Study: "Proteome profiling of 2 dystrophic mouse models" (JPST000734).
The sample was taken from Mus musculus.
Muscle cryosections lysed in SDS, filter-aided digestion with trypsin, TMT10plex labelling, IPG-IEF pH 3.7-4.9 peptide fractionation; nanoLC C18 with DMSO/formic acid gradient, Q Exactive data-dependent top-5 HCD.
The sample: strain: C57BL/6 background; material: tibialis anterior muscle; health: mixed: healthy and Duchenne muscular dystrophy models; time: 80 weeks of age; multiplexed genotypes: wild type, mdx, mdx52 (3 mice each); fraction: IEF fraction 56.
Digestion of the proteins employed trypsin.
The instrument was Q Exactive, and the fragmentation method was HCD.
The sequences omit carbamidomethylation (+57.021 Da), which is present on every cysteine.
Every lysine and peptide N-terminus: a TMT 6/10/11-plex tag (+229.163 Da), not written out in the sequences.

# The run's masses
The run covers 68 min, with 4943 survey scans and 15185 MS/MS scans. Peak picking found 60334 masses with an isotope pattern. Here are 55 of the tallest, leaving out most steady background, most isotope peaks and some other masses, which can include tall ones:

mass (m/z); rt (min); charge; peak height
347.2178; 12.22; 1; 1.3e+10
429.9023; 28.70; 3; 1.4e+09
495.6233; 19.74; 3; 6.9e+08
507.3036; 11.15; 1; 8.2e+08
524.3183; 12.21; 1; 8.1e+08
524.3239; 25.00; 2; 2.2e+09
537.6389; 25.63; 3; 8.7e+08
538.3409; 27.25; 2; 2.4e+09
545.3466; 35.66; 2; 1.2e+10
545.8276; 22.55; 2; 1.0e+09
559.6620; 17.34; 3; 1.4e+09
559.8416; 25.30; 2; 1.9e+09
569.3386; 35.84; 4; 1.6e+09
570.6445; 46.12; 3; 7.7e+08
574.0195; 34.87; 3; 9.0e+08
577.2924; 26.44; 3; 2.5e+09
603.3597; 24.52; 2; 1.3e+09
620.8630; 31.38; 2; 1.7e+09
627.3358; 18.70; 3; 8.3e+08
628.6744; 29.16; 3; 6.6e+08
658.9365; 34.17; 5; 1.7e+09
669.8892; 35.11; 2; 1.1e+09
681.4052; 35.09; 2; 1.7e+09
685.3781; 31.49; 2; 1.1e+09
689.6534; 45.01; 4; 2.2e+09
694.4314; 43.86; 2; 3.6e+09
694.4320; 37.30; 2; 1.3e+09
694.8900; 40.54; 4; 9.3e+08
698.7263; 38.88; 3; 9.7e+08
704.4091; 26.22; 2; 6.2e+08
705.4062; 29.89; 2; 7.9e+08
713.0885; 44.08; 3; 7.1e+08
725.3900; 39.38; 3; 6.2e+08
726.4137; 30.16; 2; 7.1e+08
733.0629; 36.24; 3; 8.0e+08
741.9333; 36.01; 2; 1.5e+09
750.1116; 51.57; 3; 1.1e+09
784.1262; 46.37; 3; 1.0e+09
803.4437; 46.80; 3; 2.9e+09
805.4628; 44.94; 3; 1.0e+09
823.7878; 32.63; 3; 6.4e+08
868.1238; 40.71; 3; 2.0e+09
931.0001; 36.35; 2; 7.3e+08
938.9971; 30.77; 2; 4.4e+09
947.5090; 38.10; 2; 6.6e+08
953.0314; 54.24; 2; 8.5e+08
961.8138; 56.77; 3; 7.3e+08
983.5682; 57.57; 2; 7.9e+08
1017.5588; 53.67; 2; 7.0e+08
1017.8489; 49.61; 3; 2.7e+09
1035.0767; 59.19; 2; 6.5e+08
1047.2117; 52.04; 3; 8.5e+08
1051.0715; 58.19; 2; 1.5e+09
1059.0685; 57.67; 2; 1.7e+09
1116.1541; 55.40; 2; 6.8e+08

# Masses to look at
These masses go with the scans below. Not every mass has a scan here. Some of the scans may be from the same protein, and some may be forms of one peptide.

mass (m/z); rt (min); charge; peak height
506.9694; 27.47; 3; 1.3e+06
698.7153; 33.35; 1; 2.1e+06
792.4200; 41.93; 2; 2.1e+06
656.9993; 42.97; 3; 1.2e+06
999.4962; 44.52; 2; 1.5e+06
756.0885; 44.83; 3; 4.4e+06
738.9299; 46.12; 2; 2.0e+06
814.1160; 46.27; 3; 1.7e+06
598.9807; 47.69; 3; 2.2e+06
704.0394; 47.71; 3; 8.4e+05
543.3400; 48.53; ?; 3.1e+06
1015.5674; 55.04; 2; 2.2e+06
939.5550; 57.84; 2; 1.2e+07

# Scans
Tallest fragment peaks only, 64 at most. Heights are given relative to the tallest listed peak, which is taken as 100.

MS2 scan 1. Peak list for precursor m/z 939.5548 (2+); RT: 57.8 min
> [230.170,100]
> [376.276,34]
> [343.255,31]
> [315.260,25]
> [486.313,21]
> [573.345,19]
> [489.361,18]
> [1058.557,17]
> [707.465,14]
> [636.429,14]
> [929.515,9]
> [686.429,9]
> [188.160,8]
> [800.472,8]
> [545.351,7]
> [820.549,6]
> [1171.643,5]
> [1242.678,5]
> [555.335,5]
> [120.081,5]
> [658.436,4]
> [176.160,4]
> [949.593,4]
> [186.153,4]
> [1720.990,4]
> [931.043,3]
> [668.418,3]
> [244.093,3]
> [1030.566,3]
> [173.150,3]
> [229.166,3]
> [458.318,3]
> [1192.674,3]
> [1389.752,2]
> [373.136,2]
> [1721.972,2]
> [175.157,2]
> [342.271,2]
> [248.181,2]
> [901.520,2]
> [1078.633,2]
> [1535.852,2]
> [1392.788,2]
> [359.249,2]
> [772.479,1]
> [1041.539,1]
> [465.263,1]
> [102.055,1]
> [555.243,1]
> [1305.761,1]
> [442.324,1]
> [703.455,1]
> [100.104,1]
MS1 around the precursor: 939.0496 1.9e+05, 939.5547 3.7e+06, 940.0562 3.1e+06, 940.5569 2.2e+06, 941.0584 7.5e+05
Sequence: IE(+14.02)SLNEEIAFLK [90%]
Protein: Desmin (Des, P31001)
Explained peaks: cleaved tag 230.170; y1 376.276; b1 343.255; a1 315.260; b2 486.313; b3 573.345; y2 489.361; b7 1058.557; y4 707.465; y3 636.429; b6 929.515; b4 686.429; b5 800.472; a3 545.351; y5 820.549; b8 1171.643; b9 1242.678; b3-H2O 555.335; imm. F 120.081; a4 658.436; y6 949.593; precursor-NH3^2 931.043; b4-H2O 668.418; int NE 244.093; a7 1030.566; a2 458.318; y8 1192.674; b10 1389.752; int NEE 373.136; a6 901.520; y7 1078.633; y11 1535.852; y10 1392.788; y1-NH3 359.249; a5 772.479; b7-NH3 1041.539; imm. E 102.055; y9 1305.761

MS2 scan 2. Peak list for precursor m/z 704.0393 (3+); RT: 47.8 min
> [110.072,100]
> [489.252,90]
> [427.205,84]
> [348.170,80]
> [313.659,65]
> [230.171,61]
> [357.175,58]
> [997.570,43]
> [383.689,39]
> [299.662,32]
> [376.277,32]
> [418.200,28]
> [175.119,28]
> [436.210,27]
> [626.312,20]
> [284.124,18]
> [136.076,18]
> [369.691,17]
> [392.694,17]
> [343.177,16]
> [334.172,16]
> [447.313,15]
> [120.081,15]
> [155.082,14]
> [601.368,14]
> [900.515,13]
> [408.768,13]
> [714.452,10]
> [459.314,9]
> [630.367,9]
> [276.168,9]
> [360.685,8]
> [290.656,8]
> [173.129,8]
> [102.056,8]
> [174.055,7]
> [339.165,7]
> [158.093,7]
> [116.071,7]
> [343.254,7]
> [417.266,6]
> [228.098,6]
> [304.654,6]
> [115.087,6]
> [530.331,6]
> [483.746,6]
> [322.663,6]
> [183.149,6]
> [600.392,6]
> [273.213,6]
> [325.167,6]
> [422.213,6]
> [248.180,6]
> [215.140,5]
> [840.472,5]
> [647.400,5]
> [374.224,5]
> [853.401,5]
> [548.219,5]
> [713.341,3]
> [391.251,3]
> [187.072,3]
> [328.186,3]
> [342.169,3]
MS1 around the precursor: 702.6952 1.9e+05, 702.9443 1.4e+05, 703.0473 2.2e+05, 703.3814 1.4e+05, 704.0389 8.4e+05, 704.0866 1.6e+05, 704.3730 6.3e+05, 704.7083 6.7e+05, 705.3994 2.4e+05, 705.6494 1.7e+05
Sequence: GSDHSASLEPGELAE(+14.02)LVR [85%]; else anything else [15%]
Protein: N-acetylneuraminate-9-phosphate synthase (Nans, Q99J77)
Explained peaks: imm. H 110.072; b3 489.252; b7-H2O^2 427.205; b5-H2O^2 348.170; b4^2 313.659; cleaved tag 230.171; b5^2 357.175; y9 997.570; b6-H2O^2 383.689; y1 175.119; b7^2 436.210; b4 626.312; int EPG 284.124; b6^2 392.694; int PG 155.082; y5 601.368; y8 900.515; y6 714.452; imm. E 102.056; y1-NH3 158.093; b4-H2O^2 304.654; y4 530.331; b8-H2O^2 483.746; b2 374.224; b7-H2O 853.401; b5 713.341; int GE 187.072; int LAE(+14.02) 328.186

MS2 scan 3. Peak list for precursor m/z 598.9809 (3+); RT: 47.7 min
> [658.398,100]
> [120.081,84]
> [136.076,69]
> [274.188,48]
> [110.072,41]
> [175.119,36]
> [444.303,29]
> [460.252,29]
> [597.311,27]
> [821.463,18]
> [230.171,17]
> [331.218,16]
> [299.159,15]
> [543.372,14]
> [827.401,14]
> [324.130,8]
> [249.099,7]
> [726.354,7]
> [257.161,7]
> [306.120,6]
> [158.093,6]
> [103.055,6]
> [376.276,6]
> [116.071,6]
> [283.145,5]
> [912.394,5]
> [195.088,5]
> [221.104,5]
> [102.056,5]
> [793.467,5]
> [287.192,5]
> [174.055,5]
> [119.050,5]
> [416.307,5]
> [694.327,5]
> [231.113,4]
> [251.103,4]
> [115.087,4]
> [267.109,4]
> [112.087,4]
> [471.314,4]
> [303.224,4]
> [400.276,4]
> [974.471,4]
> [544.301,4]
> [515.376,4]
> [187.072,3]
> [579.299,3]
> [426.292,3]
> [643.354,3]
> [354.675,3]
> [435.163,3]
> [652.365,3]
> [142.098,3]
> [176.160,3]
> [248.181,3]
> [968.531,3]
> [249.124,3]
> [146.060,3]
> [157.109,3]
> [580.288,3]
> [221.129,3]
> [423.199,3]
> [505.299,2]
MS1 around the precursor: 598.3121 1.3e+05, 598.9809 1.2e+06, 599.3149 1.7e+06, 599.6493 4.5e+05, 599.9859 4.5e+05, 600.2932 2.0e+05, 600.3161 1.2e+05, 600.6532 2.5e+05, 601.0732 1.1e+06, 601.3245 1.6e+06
Sequence: TLVDYFTEHGEVR [99%]
Protein: DNA-binding protein SMUBP-2 (Ighmbp2, P40694)
Explained peaks: b4 658.398; imm. F 120.081; imm. Y 136.076; y2 274.188; imm. H 110.072; y1 175.119; b2 444.303; y4 460.252; y5 597.311; b5 821.463; cleaved tag 230.171; b1 331.218; y5^2 299.159; b3 543.372; y7 827.401; int EHG 324.130; int EH-H2O 249.099; y6 726.354; y2-NH3 257.161; int EHG-H2O 306.120; y1-NH3 158.093; int HG 195.088; imm. E 102.056; a5 793.467; a2 416.307; int FT-H2O 231.113; int EH 267.109; imm. R-NH3 112.087; a1 303.224; y8 974.471; a3 515.376; int GE 187.072; y5-H2O 579.299; b2-H2O 426.292; y6-H2O^2 354.675; b6 968.531; int FT 249.124; y1-H2O 157.109; y5-NH3 580.288; int FT-CO 221.129; int HGEV 423.199

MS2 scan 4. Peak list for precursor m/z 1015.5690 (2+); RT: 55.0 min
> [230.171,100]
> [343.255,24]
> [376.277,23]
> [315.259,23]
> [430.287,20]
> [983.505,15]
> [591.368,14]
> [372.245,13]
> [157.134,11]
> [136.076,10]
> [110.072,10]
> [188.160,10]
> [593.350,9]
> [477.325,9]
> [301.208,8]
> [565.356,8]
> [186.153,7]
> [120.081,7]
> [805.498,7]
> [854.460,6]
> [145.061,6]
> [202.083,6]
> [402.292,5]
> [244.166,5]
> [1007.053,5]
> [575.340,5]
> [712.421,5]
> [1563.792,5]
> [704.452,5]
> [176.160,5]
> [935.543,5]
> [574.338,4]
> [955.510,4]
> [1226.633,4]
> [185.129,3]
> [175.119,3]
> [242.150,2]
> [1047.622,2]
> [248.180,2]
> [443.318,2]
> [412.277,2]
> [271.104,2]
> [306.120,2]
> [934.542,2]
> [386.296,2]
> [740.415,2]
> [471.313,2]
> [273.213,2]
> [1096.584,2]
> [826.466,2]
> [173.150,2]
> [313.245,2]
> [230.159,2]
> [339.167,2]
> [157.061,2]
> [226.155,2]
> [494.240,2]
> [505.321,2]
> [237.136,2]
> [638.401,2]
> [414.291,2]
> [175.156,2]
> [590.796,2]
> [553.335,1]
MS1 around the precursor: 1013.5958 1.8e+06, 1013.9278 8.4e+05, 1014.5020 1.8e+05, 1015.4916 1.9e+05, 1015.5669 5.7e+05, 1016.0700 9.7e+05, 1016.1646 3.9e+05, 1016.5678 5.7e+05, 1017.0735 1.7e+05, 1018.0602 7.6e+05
Sequence: LSYFNELETINTK [99%]
Protein: Conserved oligomeric Golgi complex subunit 3 (Cog3, Q8CI04)
Explained peaks: cleaved tag 230.171; b1 343.255; y1 376.277; a1 315.259; b2 430.287; b6 983.505; y3 591.368; imm. Y 136.076; b3 593.350; y2 477.325; a3 565.356; imm. F 120.081; y5 805.498; b5 854.460; a2 402.292; precursor-NH3^2 1007.053; b3-H2O 575.340; a4 712.421; y4 704.452; y3-NH3 574.338; a6 955.510; y7 1047.622; b2-H2O 412.277; y6 934.542; b4 740.415; b7 1096.584; a5 826.466

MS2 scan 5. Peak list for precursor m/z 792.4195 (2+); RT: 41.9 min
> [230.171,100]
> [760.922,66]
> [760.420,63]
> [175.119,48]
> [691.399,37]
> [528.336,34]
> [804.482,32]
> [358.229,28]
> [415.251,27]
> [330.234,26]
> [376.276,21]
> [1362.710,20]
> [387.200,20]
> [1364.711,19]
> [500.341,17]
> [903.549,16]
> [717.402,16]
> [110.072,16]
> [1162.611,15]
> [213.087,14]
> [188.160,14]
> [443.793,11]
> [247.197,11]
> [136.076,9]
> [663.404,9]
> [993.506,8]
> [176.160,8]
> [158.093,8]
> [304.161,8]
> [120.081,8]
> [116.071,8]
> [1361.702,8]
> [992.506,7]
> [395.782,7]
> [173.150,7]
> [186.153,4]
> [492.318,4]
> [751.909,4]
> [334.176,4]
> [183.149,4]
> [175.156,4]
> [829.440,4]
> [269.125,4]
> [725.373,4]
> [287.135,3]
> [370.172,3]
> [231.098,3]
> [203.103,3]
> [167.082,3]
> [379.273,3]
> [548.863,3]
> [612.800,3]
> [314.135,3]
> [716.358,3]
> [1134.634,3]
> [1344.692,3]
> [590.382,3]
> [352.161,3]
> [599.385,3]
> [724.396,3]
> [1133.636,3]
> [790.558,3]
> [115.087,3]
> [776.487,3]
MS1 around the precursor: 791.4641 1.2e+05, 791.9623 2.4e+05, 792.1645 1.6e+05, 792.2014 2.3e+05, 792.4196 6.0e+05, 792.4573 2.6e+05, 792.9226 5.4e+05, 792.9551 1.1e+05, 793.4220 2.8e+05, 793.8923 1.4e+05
Sequence: QGLYLVTEM(+15.99)ER [99%]
Protein: Neuroblastoma amplified sequence (Nbas, E9Q411)
Explained peaks: cleaved tag 230.171; precursor-CH4SO^2+i 760.922; precursor-CH4SO^2 760.420; y1 175.119; b4 691.399; b3 528.336; b5 804.482; b1 358.229; b2 415.251; a1 330.234; y3-CH4SO 387.200; a3 500.341; b6 903.549; y10-CH4SO 1162.611; imm. Y 136.076; a4 663.404; y8-CH4SO+i 993.506; y1-NH3 158.093; y2 304.161; y8-CH4SO 992.506; int GLY 334.176; y7-CH4SO 829.440; y2-NH3 287.135; y6-CH4SO 716.358; b8+i 1134.634; b8 1133.636; a5 776.487

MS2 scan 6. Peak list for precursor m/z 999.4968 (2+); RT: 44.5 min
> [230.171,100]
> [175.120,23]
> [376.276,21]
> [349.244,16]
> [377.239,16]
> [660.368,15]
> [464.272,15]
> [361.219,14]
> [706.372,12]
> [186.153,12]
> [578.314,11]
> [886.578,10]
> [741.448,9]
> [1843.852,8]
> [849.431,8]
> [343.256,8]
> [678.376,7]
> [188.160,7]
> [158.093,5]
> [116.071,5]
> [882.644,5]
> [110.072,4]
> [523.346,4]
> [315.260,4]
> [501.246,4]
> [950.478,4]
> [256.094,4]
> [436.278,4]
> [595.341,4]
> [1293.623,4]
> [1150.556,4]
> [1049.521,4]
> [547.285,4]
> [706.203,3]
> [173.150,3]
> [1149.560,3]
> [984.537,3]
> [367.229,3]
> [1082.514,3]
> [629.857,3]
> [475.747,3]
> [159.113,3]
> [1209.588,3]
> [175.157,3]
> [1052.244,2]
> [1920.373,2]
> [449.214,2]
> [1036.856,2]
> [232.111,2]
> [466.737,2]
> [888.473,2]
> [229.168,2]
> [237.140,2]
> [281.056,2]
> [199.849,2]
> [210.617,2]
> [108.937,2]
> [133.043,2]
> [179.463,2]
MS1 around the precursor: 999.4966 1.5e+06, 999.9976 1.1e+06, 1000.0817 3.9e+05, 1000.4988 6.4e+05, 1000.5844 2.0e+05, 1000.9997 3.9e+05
Sequence: FSNQE(+14.02)TCVEIGESVR [90%]
Protein: Ribose-phosphate pyrophosphokinase 1 (Prps1, Q9D7G0)
Explained peaks: cleaved tag 230.171; y1 175.120; a1 349.244; b1 377.239; y6 660.368; b2 464.272; y3 361.219; b4 706.372; b3 578.314; b5 849.431; a4 678.376; y1-NH3 158.093; b6 950.478; a2 436.278; y10+i 1150.556; y5 547.285; y10 1149.560; b8 1209.588; y8 888.473; imm. C(cam) 133.043

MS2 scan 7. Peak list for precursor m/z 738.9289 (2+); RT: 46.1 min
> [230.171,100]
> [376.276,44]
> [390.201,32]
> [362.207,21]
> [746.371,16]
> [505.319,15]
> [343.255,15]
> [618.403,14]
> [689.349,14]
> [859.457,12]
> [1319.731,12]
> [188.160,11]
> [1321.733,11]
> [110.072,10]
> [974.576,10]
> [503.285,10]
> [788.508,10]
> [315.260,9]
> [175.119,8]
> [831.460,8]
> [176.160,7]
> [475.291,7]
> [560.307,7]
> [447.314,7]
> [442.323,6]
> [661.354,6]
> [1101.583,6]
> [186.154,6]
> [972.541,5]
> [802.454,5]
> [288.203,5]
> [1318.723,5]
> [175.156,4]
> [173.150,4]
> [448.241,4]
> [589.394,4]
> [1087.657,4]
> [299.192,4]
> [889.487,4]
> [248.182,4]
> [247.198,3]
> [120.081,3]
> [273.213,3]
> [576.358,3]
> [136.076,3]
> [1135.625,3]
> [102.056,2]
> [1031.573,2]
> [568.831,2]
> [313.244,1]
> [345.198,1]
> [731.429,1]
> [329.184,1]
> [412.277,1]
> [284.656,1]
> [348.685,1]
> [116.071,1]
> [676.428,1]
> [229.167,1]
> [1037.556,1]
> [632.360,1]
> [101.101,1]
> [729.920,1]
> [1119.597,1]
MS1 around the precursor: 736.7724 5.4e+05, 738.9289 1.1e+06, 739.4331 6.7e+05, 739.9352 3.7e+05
Sequence: CLGEGILEK [99%]
Protein: Kinesin-like protein KIF13A (Kif13a, Q9EQW7)
Explained peaks: cleaved tag 230.171; y1 376.276; b1 390.201; a1 362.207; b5 746.371; y2 505.319; y3 618.403; b4 689.349; b6 859.457; y7 974.576; b2 503.285; y5 788.508; a6 831.460; a2 475.291; b3 560.307; a4 661.354; b8 1101.583; b7 972.541; y8 1087.657; imm. E 102.056; precursor-H2O^2 729.920
Probably co-isolated: IVFSPEEAK/2 at m/z 739.44, with b2 442.323; y2 447.314; y3 576.358; b3 589.394; b4 676.428; y5 802.454; y6 889.487; y8 1135.625

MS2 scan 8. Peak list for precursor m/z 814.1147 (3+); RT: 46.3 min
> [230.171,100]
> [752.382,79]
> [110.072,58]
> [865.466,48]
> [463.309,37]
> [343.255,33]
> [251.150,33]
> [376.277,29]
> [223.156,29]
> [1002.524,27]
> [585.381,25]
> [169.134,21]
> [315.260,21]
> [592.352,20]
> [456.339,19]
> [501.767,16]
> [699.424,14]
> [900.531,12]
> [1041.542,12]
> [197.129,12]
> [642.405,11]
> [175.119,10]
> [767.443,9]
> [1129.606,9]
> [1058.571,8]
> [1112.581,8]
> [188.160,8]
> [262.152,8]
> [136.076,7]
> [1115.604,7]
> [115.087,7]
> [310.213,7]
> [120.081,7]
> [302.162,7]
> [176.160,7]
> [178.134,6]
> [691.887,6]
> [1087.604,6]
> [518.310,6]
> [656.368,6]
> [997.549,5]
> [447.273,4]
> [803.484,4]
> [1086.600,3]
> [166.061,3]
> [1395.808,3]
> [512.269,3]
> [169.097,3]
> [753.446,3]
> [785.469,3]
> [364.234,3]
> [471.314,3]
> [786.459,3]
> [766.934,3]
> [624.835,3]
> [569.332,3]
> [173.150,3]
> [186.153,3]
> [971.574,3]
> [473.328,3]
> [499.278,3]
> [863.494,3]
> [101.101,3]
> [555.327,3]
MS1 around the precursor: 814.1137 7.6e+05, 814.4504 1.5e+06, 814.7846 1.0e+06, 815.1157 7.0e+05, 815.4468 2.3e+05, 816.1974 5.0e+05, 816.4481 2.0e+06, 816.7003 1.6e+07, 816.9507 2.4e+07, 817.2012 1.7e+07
Sequence: ILEGGSR(+0.98)DAPVLHICESK [90%]
Protein: Supervillin (Svil, Q8K4L3)
Explained peaks: cleaved tag 230.171; y4 752.382; imm. H 110.072; y5 865.466; y2 463.309; b1 343.255; int LH 251.150; y1 376.277; y2-H2O^2 223.156; y6 1002.524; b3 585.381; int PV-CO 169.134; a1 315.260; y3 592.352; b2 456.339; y6^2 501.767; b5 699.424; b8-NH3 1041.542; int PV 197.129; b4 642.405; b9 1129.606; b8 1058.571; b9-NH3 1112.581; y7 1115.604; int PVL 310.213; y10^2 691.887; y9^2 656.368; int PVLH 447.273; int AP 169.097; int LHI 364.234; b6 786.459

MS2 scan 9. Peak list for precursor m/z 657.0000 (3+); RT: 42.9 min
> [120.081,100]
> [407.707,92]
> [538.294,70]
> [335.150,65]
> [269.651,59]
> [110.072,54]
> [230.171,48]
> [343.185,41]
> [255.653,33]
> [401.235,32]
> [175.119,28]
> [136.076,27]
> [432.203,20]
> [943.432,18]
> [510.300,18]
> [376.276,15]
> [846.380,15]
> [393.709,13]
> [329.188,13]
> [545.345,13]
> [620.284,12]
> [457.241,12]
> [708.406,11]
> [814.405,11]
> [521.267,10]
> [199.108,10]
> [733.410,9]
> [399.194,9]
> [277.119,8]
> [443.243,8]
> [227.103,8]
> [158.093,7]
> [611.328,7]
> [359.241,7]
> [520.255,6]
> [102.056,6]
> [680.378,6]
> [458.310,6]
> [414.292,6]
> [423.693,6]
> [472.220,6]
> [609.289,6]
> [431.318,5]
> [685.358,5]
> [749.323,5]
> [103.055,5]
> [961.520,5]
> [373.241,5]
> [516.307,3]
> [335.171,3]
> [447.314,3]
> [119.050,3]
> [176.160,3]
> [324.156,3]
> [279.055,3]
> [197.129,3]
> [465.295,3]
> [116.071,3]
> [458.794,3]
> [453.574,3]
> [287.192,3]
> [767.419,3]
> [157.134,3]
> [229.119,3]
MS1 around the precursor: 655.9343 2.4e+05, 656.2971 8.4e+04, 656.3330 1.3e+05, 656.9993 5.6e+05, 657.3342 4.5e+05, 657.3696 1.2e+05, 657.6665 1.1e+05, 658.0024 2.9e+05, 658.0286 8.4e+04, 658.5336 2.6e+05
Sequence: GNHFEVLPPELGDCR [99%]
Protein: Volume-regulated anion channel subunit LRRC8C (Lrrc8c, Q8R502)
Explained peaks: imm. F 120.081; b5^2 407.707; b3 538.294; y2 335.150; b3^2 269.651; imm. H 110.072; cleaved tag 230.171; b4^2 343.185; b2 401.235; y1 175.119; y8 943.432; a3 510.300; y7 846.380; y5 620.284; b6^2 457.241; b5 814.405; b3-NH3 521.267; int PE-CO 199.108; b5-NH3^2 399.194; int FE 277.119; int PE 227.103; y1-NH3 158.093; imm. E 102.056; y7^2 423.693; y8^2 472.220; int PPELGD 609.289; b4 685.358; y6 749.323; a2 373.241; int PPE 324.156; b1 287.192; int EV 229.119

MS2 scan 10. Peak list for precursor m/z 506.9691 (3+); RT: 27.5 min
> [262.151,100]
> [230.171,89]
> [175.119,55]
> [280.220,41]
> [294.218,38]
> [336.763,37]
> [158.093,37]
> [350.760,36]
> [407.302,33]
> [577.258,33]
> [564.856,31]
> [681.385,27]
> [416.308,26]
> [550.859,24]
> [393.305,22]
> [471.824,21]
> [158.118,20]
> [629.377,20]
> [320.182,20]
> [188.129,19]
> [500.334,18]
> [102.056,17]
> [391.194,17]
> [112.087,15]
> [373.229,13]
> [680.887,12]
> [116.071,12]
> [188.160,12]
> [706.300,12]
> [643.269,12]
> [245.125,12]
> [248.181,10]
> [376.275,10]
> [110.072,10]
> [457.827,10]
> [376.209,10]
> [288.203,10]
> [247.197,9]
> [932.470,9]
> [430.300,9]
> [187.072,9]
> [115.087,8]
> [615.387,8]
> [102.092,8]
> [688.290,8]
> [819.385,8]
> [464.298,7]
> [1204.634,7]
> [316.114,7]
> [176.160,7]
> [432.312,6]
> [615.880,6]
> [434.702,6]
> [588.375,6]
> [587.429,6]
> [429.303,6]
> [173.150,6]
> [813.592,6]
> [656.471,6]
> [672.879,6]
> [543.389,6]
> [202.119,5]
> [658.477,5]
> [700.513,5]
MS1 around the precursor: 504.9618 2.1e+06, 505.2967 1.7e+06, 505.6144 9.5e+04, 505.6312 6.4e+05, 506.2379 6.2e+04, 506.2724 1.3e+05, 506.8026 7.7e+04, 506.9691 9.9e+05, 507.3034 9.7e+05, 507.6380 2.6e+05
Sequence: KLLEGEESR [99%]
Protein: Desmin (Des, P31001) (or a close relative)
Explained peaks: y2 262.151; cleaved tag 230.171; y1 175.119; b1^2 294.218; y1-NH3 158.093; b2^2 350.760; b3^2 407.302; y5 577.258; b6^2 564.856; b4^2 471.824; b7^2 629.377; b5^2 500.334; imm. E 102.056; y3 391.194; imm. R-NH3 112.087; y6 706.300; y2-NH3 245.125; y8 932.470; int EG 187.072; y6-H2O 688.290; y7 819.385; int EGE 316.114; b1 587.429; b3 813.592; b2 700.513

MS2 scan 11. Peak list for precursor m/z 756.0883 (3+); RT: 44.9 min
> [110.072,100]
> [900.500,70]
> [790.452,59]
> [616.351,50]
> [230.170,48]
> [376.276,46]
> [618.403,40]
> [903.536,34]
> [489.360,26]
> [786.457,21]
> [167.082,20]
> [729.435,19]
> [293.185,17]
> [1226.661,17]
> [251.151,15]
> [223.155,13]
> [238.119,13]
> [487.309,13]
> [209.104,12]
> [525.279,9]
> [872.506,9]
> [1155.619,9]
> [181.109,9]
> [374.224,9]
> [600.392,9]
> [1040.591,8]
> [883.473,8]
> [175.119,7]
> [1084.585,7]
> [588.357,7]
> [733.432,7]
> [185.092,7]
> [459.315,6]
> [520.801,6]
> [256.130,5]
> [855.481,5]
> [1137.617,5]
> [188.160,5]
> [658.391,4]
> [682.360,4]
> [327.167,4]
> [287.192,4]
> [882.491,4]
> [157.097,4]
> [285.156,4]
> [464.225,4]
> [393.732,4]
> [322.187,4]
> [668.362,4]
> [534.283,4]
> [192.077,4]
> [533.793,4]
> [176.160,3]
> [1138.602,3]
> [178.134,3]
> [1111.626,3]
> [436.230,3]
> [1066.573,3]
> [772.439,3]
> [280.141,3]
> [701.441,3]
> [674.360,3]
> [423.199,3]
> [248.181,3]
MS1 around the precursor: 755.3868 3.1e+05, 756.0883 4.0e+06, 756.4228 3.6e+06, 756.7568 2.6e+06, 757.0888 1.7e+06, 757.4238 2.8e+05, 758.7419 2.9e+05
Sequence: GSLELGNPSAAHLGDELK [99%]
Protein: Supervillin (Svil, Q8K4L3)
Explained peaks: imm. H 110.072; b7 900.500; y5 790.452; b4 616.351; cleaved tag 230.170; y1 376.276; y3 618.403; y6 903.536; y2 489.360; b6 786.457; int PS-H2O 167.082; b5 729.435; b11 1226.661; int HL 251.151; int HL-CO 223.155; int PSA-H2O 238.119; b3 487.309; int AH 209.104; a7 872.506; b10 1155.619; int AH-CO 181.109; b2 374.224; y3-H2O 600.392; y7 1040.591; b7-NH3 883.473; b9 1084.585; a4 588.357; y4 733.432; int PS 185.092; a3 459.315; y7^2 520.801; int PSA 256.130; b10-H2O 1137.617; b12^2 682.360; int PSAA 327.167; b1 287.192; b7-H2O 882.491; int PS-CO 157.097; int LGN 285.156; int PSAAH 464.225; int AHL 322.187; b10-NH3 1138.602; y8 1111.626; b9-H2O 1066.573; y5-H2O 772.439; int AAH 280.141; a5 701.441; int HLGD 423.199

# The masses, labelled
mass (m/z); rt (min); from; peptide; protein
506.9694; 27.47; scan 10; KLLEGEESR; Des (or a close relative)
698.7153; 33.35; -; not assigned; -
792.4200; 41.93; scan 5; QGLYLVTEM(+15.99)ER; Nbas
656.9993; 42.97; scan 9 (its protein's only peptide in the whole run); GNHFEVLPPELGDCR; Lrrc8c (rests on one peptide)
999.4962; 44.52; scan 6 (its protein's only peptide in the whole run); FSNQE(+14.02)TCVEIGESVR; Prps1 (rests on one peptide)
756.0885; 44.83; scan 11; GSLELGNPSAAHLGDELK; Svil
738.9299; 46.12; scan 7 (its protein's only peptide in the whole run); CLGEGILEK; Kif13a (rests on one peptide)
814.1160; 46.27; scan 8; ILEGGSR(+0.98)DAPVLHICESK; Svil
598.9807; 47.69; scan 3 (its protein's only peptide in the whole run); TLVDYFTEHGEVR; Ighmbp2 (rests on one peptide)
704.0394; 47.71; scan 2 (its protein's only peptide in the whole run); GSDHSASLEPGELAE(+14.02)LVR; Nans (rests on one peptide)
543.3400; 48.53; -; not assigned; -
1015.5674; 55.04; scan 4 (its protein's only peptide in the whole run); LSYFNELETINTK; Cog3 (rests on one peptide)
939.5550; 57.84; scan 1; IE(+14.02)SLNEEIAFLK; Des

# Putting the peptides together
- Scans 1 and 10: 2 peptides of Desmin (Des, P31001). These scans cover residues 228-239 and 406-414 of its 469 residues. 1 of the peptides could also come from a close relative.
- Scans 8 and 11: 2 peptides of Supervillin (Svil, Q8K4L3). These scans cover residues 389-406 and 959-976 of its 2170 residues.